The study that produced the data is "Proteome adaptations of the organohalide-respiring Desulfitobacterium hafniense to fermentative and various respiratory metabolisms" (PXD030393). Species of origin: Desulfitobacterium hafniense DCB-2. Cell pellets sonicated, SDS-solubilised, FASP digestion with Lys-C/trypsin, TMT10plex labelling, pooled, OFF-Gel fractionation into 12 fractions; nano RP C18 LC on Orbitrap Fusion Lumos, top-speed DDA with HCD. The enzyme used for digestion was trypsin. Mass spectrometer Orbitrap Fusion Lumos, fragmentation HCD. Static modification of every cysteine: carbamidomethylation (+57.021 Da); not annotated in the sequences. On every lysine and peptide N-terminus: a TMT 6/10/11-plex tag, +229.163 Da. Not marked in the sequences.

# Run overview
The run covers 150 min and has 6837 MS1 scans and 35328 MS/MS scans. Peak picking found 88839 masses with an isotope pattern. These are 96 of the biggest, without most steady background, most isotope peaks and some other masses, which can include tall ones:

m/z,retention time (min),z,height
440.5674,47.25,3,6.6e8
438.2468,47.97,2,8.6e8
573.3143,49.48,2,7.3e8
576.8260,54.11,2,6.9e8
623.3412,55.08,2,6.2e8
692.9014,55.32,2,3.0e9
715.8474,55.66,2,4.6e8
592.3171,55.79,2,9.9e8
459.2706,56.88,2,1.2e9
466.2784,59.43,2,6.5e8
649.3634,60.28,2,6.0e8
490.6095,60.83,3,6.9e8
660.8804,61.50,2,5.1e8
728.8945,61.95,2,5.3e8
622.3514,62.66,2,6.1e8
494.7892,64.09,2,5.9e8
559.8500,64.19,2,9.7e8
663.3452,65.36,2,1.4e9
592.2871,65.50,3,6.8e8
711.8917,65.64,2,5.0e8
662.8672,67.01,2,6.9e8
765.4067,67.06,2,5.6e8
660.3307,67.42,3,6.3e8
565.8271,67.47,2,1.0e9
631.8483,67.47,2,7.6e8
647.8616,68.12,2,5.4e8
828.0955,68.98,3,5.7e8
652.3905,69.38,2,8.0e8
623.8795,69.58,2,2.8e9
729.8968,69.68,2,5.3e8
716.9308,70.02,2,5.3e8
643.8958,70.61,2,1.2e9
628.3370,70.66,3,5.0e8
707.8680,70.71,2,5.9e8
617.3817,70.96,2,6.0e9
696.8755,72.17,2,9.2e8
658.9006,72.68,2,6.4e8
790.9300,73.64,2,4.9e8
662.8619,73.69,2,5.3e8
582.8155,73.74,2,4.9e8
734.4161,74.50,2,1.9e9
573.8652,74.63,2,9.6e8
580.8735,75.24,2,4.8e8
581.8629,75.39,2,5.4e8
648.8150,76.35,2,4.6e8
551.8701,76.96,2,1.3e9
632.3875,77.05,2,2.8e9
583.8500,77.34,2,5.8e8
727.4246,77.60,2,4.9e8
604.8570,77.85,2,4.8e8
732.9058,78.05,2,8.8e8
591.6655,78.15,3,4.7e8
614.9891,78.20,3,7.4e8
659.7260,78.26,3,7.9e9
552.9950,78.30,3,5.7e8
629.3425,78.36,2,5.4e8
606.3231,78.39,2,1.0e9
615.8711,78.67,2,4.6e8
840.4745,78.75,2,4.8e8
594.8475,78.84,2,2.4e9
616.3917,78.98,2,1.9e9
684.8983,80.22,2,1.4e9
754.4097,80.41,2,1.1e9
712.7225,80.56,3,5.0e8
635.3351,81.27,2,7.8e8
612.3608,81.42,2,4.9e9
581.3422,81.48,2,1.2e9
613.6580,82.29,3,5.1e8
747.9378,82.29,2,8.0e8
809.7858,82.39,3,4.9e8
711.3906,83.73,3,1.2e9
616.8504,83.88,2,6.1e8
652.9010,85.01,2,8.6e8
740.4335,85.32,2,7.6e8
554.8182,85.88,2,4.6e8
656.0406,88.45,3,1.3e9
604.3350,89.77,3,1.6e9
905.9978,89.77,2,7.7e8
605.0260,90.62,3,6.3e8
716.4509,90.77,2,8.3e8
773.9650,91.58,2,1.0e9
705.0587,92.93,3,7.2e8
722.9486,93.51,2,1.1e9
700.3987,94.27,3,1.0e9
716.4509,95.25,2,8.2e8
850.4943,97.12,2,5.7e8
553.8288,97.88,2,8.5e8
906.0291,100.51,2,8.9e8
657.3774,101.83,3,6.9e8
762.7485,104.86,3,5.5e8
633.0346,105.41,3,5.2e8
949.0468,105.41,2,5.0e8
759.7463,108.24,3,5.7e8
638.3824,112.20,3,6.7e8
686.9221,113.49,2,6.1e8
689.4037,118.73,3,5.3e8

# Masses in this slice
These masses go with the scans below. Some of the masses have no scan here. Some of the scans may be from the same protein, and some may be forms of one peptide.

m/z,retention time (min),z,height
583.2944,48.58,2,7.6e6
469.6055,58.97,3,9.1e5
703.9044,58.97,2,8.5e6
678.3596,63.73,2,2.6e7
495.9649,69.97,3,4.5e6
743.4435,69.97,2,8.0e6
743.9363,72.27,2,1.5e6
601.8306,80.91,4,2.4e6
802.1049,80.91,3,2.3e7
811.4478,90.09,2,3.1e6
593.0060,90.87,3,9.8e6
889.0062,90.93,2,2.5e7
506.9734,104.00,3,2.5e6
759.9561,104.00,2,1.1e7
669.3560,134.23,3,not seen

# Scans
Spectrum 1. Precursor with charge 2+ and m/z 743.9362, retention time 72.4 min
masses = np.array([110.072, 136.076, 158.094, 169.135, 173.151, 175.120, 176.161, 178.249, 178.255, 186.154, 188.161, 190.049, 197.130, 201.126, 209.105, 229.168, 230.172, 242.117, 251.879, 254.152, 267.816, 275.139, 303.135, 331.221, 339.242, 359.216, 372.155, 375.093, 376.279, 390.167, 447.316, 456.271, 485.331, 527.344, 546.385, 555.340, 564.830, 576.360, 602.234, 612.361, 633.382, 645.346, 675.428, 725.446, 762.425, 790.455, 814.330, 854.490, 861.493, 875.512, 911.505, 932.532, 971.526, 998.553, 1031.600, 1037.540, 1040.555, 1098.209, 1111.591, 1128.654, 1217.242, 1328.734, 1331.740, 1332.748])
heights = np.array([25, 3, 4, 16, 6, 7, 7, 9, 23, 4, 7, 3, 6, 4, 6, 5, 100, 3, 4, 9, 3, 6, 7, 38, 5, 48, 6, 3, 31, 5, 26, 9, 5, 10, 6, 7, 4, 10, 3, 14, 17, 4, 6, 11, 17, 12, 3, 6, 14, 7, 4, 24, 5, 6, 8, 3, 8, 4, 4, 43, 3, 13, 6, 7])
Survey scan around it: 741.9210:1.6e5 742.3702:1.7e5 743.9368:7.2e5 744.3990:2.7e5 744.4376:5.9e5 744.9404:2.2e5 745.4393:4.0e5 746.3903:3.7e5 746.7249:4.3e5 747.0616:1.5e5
Matched peaks: 376.279 y1, 447.316 y2, 576.360 y3, 633.382 y4, 762.425 y5, 875.512 y6, 932.532 y7, 1031.600 y8, 1128.654 y9, 564.830 y9^2, 359.216 b1, 456.271 b2, 555.340 b3, 612.361 b4, 725.446 b5, 854.490 b6, 911.505 b7, 1040.555 b8, 1111.591 b9, 331.221 a1, 527.344 a3, 169.135 internal PV-28, 197.130 internal PV, 254.152 internal PVG, 230.172 tag ion
Top candidate: EPVGLEGQ[Deamidated]AK
How sure: confident, 99%
Lower-ranked matches: none found

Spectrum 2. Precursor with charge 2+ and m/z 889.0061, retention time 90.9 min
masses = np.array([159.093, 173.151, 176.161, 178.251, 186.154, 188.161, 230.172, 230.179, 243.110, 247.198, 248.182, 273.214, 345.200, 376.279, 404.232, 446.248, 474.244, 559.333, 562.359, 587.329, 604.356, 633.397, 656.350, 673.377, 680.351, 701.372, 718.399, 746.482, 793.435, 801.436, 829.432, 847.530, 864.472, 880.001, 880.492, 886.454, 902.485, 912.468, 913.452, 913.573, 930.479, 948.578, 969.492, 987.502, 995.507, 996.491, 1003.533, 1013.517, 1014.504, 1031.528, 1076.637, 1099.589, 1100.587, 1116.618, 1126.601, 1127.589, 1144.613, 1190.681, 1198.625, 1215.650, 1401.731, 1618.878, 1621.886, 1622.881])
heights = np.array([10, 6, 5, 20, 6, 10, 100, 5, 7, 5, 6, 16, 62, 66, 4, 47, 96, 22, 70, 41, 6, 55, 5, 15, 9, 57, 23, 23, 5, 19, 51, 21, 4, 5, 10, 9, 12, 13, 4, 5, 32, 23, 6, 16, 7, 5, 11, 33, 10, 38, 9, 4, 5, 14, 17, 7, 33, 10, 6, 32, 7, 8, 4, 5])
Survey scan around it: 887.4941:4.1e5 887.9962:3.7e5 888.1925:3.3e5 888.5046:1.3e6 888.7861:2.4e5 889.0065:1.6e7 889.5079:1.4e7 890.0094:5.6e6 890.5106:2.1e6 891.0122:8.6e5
Matched peaks: 376.279 y1, 562.359 y2, 633.397 y3, 746.482 y4, 847.530 y5, 948.578 y6, 1076.637 y7, 1190.681 y8, 345.200 b1, 474.244 b2, 587.329 b3, 701.372 b4, 829.432 b5, 930.479 b6, 1031.528 b7, 1144.613 b8, 1215.650 b9, 1401.731 b10, 912.468 b6-18, 913.452 b6-17, 1013.517 b7-18, 1014.504 b7-17, 1126.601 b8-18, 1127.589 b8-17, 1198.625 b9-17, 446.248 a2, 559.333 a3, 673.377 a4, 801.436 a5, 902.485 a6, 1003.533 a7, 1116.618 a8, 880.001 p-18^2, 880.492 p-17^2, 243.110 internal NQ, 159.093 W immonium, 230.172 tag ion
Top candidate: DELNQTTLAWK
How sure: confident, 99%
Lower-ranked matches: none found

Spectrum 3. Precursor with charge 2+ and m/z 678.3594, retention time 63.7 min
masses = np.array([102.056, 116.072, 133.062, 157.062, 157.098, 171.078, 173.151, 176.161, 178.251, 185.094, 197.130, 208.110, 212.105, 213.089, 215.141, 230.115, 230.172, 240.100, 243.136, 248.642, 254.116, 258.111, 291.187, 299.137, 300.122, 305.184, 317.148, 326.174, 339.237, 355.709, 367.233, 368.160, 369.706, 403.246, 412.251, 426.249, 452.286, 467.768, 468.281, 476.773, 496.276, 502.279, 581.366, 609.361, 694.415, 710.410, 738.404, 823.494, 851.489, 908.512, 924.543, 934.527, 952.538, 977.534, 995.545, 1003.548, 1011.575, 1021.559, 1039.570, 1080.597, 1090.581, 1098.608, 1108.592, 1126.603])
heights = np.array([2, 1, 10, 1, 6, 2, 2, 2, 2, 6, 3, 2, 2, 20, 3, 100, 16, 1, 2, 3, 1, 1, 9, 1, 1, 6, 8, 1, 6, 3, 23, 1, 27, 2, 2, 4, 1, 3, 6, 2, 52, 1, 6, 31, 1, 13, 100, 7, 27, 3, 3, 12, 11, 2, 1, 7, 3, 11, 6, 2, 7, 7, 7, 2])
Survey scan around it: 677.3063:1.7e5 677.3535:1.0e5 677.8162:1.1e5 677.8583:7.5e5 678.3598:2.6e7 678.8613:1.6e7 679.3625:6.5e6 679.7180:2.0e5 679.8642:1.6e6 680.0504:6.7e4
Matched peaks: 133.062 y1, 230.115 y2, 317.148 y3, 367.233 b1, 496.276 b2, 609.361 b3, 738.404 b4, 851.489 b5, 426.249 b5^2, 952.538 b6, 476.773 b6^2, 1039.570 b7, 1126.603 b8, 212.105 y2-18, 213.089 y2-17, 299.137 y3-18, 300.122 y3-17, 934.527 b6-18, 467.768 b6-18^2, 1021.559 b7-18, 1108.592 b8-18, 339.237 a1, 468.281 a2, 581.366 a3, 710.410 a4, 823.494 a5, 924.543 a6, 1011.575 a7, 1098.608 a8, 157.098 internal SP-28, 185.094 internal SP, 197.130 internal IT-18, 215.141 internal IT, 243.136 internal EI, 102.056 E immonium, 230.172 tag ion
Top candidate: HEIEITSSPN
How sure: confident, 99%
Lower-ranked matches: none found

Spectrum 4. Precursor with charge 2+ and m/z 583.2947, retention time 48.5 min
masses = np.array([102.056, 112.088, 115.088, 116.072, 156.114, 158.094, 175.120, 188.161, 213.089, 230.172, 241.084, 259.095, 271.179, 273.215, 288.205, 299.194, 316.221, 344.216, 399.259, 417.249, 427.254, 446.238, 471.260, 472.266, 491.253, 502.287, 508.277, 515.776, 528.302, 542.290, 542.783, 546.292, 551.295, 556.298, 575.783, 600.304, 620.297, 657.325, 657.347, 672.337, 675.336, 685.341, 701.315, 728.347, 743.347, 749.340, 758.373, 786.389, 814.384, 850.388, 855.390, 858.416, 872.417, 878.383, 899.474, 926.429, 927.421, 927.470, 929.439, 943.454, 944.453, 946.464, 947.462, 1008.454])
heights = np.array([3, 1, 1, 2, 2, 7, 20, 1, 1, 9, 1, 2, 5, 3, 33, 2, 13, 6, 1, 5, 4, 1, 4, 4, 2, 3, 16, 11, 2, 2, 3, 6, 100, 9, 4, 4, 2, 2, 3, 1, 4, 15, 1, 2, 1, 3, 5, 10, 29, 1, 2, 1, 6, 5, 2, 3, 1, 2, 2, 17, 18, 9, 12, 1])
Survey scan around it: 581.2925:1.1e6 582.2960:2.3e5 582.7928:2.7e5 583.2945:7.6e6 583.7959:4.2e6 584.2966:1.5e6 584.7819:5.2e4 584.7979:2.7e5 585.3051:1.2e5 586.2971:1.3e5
Matched peaks: 175.120 y1, 288.205 y2, 417.249 y3, 546.292 y4, 675.336 y5, 344.216 b1, 491.253 b2, 620.297 b3, 749.340 b4, 878.383 b5, 158.094 y1-17, 271.179 y2-17, 657.325 y5-18, 758.373 y6-64, 427.254 b2-64, 556.298 b3-64, 685.341 b4-64, 814.384 b5-64, 927.470 b6-64, 316.221 a1, 850.388 a5, 551.295 p-64^2, 102.056 E immonium, 112.088 R-17 immonium, 230.172 tag ion
Top candidate: NM[Oxidation]EEELR
How sure: confident, 99%
Lower-ranked matches: none found

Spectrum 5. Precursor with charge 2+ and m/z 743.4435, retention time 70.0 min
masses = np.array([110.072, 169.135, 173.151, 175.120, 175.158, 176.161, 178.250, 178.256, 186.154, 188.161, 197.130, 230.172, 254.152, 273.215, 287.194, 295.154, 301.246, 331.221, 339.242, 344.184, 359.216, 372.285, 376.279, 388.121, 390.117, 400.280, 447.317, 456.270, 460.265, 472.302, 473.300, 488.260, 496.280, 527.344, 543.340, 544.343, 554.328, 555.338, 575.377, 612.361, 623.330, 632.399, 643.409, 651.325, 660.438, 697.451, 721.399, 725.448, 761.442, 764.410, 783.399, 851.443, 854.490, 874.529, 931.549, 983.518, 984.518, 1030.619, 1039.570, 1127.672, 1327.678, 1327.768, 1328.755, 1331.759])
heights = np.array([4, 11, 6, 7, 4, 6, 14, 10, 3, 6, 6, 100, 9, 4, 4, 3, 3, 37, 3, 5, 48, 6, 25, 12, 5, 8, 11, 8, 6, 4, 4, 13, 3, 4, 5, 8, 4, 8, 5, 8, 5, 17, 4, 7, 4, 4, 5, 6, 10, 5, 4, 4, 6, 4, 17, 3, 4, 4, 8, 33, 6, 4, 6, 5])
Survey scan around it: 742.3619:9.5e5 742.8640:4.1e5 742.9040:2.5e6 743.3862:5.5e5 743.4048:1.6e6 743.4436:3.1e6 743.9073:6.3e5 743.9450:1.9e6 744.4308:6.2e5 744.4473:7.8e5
Compared with scan 1, the neutral mass is about 0.99 Da lighter. The peaks in common include scan 1's b1, b2, b3, b4, b5, b6, y1 and y2. Shifted by that mass: scan 1's b8 to 1039.570, y3 to 575.377, y4 to 632.399, y5 to 761.442, y6 to 874.529.
Matched peaks: 376.279 y1, 447.317 y2, 575.377 y3, 632.399 y4, 761.442 y5, 874.529 y6, 931.549 y7, 1030.619 y8, 1127.672 y9, 359.216 b1, 456.270 b2, 555.338 b3, 612.361 b4, 725.448 b5, 854.490 b6, 1039.570 b8, 331.221 a1, 527.344 a3, 697.451 a5, 169.135 internal PV-28, 197.130 internal PV, 254.152 internal PVG, 496.280 internal PVGLE, 230.172 tag ion
Top candidate: EPVGLEGQAK
How sure: confident, 99%
Lower-ranked matches: none found
Likely interfering peptide: EEYLSEEK [z=2] - 488.260 b2, 651.325 b3, 721.399 y4, 764.410 b4, 851.443 b5

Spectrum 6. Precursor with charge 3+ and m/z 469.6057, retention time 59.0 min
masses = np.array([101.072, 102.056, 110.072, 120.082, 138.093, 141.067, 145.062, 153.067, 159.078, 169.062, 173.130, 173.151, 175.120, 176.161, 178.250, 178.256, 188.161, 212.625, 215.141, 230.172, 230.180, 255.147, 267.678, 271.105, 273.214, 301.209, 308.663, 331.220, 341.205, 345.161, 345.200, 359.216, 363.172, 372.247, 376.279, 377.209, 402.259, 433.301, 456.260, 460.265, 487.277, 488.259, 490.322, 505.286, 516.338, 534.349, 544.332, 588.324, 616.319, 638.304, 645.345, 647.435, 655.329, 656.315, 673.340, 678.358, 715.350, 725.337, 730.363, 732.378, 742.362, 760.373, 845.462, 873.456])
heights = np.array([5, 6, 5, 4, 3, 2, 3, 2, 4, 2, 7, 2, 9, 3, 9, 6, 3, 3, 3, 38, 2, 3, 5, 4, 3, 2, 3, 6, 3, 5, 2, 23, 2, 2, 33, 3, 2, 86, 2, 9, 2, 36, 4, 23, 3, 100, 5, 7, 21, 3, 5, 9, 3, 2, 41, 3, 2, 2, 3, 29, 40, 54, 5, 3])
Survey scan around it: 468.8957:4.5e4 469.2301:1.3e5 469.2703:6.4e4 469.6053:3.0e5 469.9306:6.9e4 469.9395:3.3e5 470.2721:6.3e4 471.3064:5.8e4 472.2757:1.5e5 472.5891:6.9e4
Matched peaks: 376.279 y1, 433.301 y2, 534.349 y3, 267.678 y3^2, 647.435 y4, 359.216 b1, 488.259 b2, 616.319 b3, 673.340 b4, 760.373 b5, 873.456 b6, 516.338 y3-18, 655.329 b4-18, 656.315 b4-17, 742.362 b5-18, 331.220 a1, 460.265 a2, 588.324 a3, 645.345 a4, 732.378 a5, 845.462 a6, 141.067 internal TG-18, 145.062 internal GS, 159.078 internal TG, 215.141 internal IT, 101.072 Q immonium, 102.056 E immonium, 230.172 tag ion
Top candidate: EEQGSITGK
How sure: confident, 99%
Lower-ranked matches: none found

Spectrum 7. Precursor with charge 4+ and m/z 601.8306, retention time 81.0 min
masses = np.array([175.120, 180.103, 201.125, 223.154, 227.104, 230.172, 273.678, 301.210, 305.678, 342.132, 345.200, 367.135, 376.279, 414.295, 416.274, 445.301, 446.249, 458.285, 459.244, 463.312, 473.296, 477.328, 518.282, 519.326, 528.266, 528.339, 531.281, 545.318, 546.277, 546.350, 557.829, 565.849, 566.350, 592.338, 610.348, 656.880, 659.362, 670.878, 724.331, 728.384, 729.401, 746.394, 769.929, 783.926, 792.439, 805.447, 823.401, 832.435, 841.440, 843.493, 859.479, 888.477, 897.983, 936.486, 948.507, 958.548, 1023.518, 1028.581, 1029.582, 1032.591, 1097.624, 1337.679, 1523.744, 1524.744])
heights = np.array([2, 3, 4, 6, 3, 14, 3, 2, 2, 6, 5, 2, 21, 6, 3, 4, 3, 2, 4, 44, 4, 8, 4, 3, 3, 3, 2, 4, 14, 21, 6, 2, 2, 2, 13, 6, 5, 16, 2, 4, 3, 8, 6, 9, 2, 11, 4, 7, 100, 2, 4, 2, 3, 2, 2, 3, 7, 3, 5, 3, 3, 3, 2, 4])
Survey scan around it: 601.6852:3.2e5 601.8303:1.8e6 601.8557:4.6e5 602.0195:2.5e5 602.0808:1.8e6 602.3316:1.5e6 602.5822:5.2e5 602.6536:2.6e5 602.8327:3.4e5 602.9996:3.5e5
Matched peaks: 376.279 y1, 463.312 y2, 610.348 y3, 305.678 y3^2, 345.200 b1, 459.244 b2, 546.277 b3, 659.362 b4, 746.394 b5, 859.479 b6, 958.548 b7, 557.829 b8^2, 670.878 b10^2, 783.926 b12^2, 841.440 b13^2, 897.983 b14^2, 445.301 y2-18, 223.154 y2-18^2, 546.350 y3-64, 592.338 y3-18, 273.678 y3-64^2, 528.266 b3-18, 728.384 b5-18, 1097.624 b8-17, 832.435 b13-18^2, 518.282 a3, 201.125 internal SL, 227.104 internal PE, 342.132 internal PED, 230.172 tag ion
Top candidate: DNSLSIVRPEPEDIM[Oxidation]SK
How sure: confident, 99%
Lower-ranked matches: none found

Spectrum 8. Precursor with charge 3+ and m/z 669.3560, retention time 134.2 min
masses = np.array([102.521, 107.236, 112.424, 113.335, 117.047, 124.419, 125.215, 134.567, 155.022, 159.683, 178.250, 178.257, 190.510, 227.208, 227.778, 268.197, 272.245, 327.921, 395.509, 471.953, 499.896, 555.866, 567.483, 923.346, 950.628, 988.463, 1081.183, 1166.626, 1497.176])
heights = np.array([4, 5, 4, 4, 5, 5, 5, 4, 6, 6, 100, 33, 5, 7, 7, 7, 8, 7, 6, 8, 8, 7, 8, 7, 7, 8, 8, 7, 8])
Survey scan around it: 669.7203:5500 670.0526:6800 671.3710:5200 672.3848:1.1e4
Matched peaks: no ion series assigned
Top candidate: unidentified

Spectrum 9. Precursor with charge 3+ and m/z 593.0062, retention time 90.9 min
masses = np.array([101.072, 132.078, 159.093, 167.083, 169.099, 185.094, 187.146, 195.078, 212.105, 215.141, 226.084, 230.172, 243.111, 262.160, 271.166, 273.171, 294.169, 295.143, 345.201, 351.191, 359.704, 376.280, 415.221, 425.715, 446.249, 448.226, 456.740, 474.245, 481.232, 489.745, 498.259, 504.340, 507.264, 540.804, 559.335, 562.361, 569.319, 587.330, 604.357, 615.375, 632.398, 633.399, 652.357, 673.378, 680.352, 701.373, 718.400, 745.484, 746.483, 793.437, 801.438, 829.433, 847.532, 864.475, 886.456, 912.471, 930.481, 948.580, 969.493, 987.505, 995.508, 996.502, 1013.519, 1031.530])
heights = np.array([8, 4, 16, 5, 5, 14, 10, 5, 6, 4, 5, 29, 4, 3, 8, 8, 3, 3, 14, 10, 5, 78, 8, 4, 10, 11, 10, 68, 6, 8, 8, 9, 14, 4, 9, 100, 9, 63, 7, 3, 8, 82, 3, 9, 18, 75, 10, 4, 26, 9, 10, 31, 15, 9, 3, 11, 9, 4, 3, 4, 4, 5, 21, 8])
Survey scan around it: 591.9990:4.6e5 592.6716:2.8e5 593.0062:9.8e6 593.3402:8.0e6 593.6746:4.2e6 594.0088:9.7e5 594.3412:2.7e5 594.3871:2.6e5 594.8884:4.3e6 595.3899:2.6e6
Same neutral mass as scan 2, in a different charge state and at about the same time. The peaks in common include scan 2's b6, b7, y1, y2, y3, y4, y5 and y6.
Matched peaks: 376.280 y1, 562.361 y2, 633.399 y3, 746.483 y4, 847.532 y5, 948.580 y6, 345.201 b1, 474.245 b2, 587.330 b3, 701.373 b4, 829.433 b5, 930.481 b6, 1031.530 b7, 273.171 y2-17^2, 569.319 b3-18, 912.471 b6-18, 1013.519 b7-18, 446.249 a2, 559.335 a3, 673.378 a4, 801.438 a5, 187.146 internal TL-28, 215.141 internal TL, 243.111 internal NQ, 101.072 Q immonium, 159.093 W immonium, 230.172 tag ion
Top candidate: DELNQTTLAWK
How sure: confident, 99%
Lower-ranked matches: none found

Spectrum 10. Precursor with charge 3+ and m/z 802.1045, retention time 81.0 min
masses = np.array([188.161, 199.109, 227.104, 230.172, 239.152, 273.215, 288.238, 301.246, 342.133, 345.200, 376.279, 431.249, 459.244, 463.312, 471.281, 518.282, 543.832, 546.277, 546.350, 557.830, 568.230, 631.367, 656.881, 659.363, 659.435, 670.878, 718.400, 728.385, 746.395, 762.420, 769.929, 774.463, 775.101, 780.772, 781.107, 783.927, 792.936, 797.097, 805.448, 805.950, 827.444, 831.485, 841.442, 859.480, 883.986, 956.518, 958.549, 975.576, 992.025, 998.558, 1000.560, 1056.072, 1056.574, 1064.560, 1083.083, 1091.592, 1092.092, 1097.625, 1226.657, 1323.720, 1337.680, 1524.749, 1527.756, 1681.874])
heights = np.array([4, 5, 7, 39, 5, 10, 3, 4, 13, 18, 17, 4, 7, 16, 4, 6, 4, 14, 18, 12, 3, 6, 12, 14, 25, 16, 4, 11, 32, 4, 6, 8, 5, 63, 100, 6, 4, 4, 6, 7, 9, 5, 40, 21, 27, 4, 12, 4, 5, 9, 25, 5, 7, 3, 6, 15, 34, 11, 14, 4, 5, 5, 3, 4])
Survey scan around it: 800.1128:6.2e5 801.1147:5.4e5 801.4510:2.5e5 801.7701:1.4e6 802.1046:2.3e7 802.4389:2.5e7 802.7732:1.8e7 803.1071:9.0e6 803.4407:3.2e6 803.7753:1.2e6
The same neutral mass as scan 7, at another charge and at about the same time. The peaks in common include scan 7's b6, b7, b8^2, b10^2, b12^2, b13^2, y1 and y2.
Matched peaks: 376.279 y1, 463.312 y2, 1064.560 y7, 345.200 b1, 459.244 b2, 546.277 b3, 659.363 b4, 746.395 b5, 859.480 b6, 958.549 b7, 557.830 b8^2, 670.878 b10^2, 783.927 b12^2, 1681.874 b13, 841.442 b13^2, 546.350 y3-64, 659.435 y4-64, 774.463 y5-64, 1000.560 y7-64, 1226.657 y9-64, 728.385 b5-18, 1097.625 b8-17, 1323.720 b10-17, 431.249 a2, 518.282 a3, 631.367 a4, 718.400 a5, 831.485 a6, 780.772 p-64^3, 342.133 internal PED, 568.230 internal PEPED, 230.172 tag ion, 781.107 p-64^3+i
Top candidate: DNSLSIVRPEPEDIM[Oxidation]SK
How sure: confident, 99%
Lower-ranked matches: none found

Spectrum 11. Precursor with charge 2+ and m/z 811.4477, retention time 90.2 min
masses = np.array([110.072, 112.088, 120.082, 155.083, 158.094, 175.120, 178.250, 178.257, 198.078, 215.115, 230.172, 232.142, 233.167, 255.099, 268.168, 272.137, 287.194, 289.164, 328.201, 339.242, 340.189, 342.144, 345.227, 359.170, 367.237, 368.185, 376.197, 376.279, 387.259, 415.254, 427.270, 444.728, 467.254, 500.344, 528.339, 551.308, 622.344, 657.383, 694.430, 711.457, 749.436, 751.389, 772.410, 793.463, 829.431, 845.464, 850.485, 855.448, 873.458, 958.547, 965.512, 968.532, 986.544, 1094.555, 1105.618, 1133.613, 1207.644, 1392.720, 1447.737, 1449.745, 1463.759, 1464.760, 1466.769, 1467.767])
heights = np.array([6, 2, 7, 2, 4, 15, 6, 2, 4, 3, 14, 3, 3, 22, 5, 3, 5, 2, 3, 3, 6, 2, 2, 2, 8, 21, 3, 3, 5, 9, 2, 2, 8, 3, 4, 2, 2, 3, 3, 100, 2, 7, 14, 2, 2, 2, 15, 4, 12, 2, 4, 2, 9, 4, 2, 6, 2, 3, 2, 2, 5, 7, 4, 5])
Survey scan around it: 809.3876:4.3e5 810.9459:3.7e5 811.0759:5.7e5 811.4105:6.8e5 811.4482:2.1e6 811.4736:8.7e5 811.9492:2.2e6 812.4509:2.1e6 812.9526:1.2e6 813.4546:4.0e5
Matched peaks: 175.120 y1, 289.164 y2, 376.197 y3, 749.436 y6, 850.485 y7, 965.512 y8, 1094.555 y9, 1207.644 y10, 287.194 b1, 415.254 b2, 528.339 b3, 657.383 b4, 772.410 b5, 873.458 b6, 986.544 b7, 1133.613 b8, 158.094 y1-17, 272.137 y2-17, 359.170 y3-17, 855.448 b6-18, 968.532 b7-18, 387.259 a2, 500.344 a3, 845.464 a6, 958.547 a7, 1105.618 a8, 112.088 R-17 immonium, 120.082 F immonium, 230.172 tag ion
Top candidate: GQIEDTLFISNR
How sure: confident, 99%
Lower-ranked matches: none found

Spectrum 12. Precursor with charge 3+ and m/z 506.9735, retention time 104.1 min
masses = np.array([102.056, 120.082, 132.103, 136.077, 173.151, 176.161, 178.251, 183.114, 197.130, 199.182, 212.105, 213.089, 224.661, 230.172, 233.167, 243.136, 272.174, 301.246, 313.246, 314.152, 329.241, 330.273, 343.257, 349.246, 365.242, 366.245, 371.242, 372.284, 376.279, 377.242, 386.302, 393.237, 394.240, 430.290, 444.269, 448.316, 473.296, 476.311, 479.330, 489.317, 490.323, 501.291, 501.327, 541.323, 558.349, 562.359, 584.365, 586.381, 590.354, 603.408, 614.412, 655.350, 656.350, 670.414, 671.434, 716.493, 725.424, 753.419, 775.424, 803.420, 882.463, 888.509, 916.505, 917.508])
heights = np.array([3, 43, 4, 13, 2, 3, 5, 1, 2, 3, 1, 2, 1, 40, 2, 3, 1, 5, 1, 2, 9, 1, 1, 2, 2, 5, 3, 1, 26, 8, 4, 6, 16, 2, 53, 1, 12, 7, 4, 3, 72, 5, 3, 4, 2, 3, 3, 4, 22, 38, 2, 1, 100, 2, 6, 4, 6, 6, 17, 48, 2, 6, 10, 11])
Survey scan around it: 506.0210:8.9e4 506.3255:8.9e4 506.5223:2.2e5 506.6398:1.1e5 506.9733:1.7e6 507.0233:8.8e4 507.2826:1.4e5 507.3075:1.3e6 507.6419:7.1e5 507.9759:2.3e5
Matched peaks: 376.279 y1, 490.323 y2, 603.408 y3, 716.493 y4, 329.241 b1, 444.269 b2, 541.323 b3, 656.350 b4, 803.420 b5, 916.505 b6, 473.296 y2-17, 586.381 y3-17, 301.246 a1, 775.424 a5, 888.509 a6, 213.089 internal DP, 120.082 F immonium, 230.172 tag ion, 917.508 b6+i
Top candidate: VDPDFLLNK
How sure: confident, 99%
Lower-ranked matches: none found

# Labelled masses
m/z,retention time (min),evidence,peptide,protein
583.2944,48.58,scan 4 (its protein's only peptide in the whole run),NM[Oxidation]EEELR,"Transcriptional regulator, BadM/Rrf2 family (B8FWZ5) (rests on one peptide)"
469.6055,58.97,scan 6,EEQGSITGK,Uncharacterized protein (B8FT36)
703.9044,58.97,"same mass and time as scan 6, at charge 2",EEQGSITGK,Uncharacterized protein (B8FT36)
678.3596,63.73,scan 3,HEIEITSSPN,Uncharacterized protein (B8FT36)
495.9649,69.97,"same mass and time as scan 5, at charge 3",EPVGLEGQAK,Uncharacterized protein (B8FT36)
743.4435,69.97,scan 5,EPVGLEGQAK,Uncharacterized protein (B8FT36)
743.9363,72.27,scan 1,EPVGLEGQ[Deamidated]AK,Uncharacterized protein (B8FT36)
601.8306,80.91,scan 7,DNSLSIVRPEPEDIM[Oxidation]SK,Putative ATP-dependent helicase (B8FT03)
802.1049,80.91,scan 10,DNSLSIVRPEPEDIM[Oxidation]SK,Putative ATP-dependent helicase (B8FT03)
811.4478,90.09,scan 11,GQIEDTLFISNR,Putative ATP-dependent helicase (B8FT03)
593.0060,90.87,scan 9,DELNQTTLAWK,Uncharacterized protein (B8FT36)
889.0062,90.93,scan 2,DELNQTTLAWK,Uncharacterized protein (B8FT36)
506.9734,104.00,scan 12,VDPDFLLNK,Putative ATP-dependent helicase (B8FT03)
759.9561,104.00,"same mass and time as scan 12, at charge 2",VDPDFLLNK,Putative ATP-dependent helicase (B8FT03)
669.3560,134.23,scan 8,no label,-

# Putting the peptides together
- Scans 1, 2, 3, 5, 6 and 9: 4 peptides of Uncharacterized protein (Dhaf_4042, B8FT36). These scans cover residues 23-31, 35-44, 112-122 and 135-144 of its 155 residues.
- Scans 7, 10, 11 and 12: 3 peptides of Putative ATP-dependent helicase (Dhaf_4009, B8FT03). These scans cover residues 367-375, 515-526 and 591-607 of its 677 residues.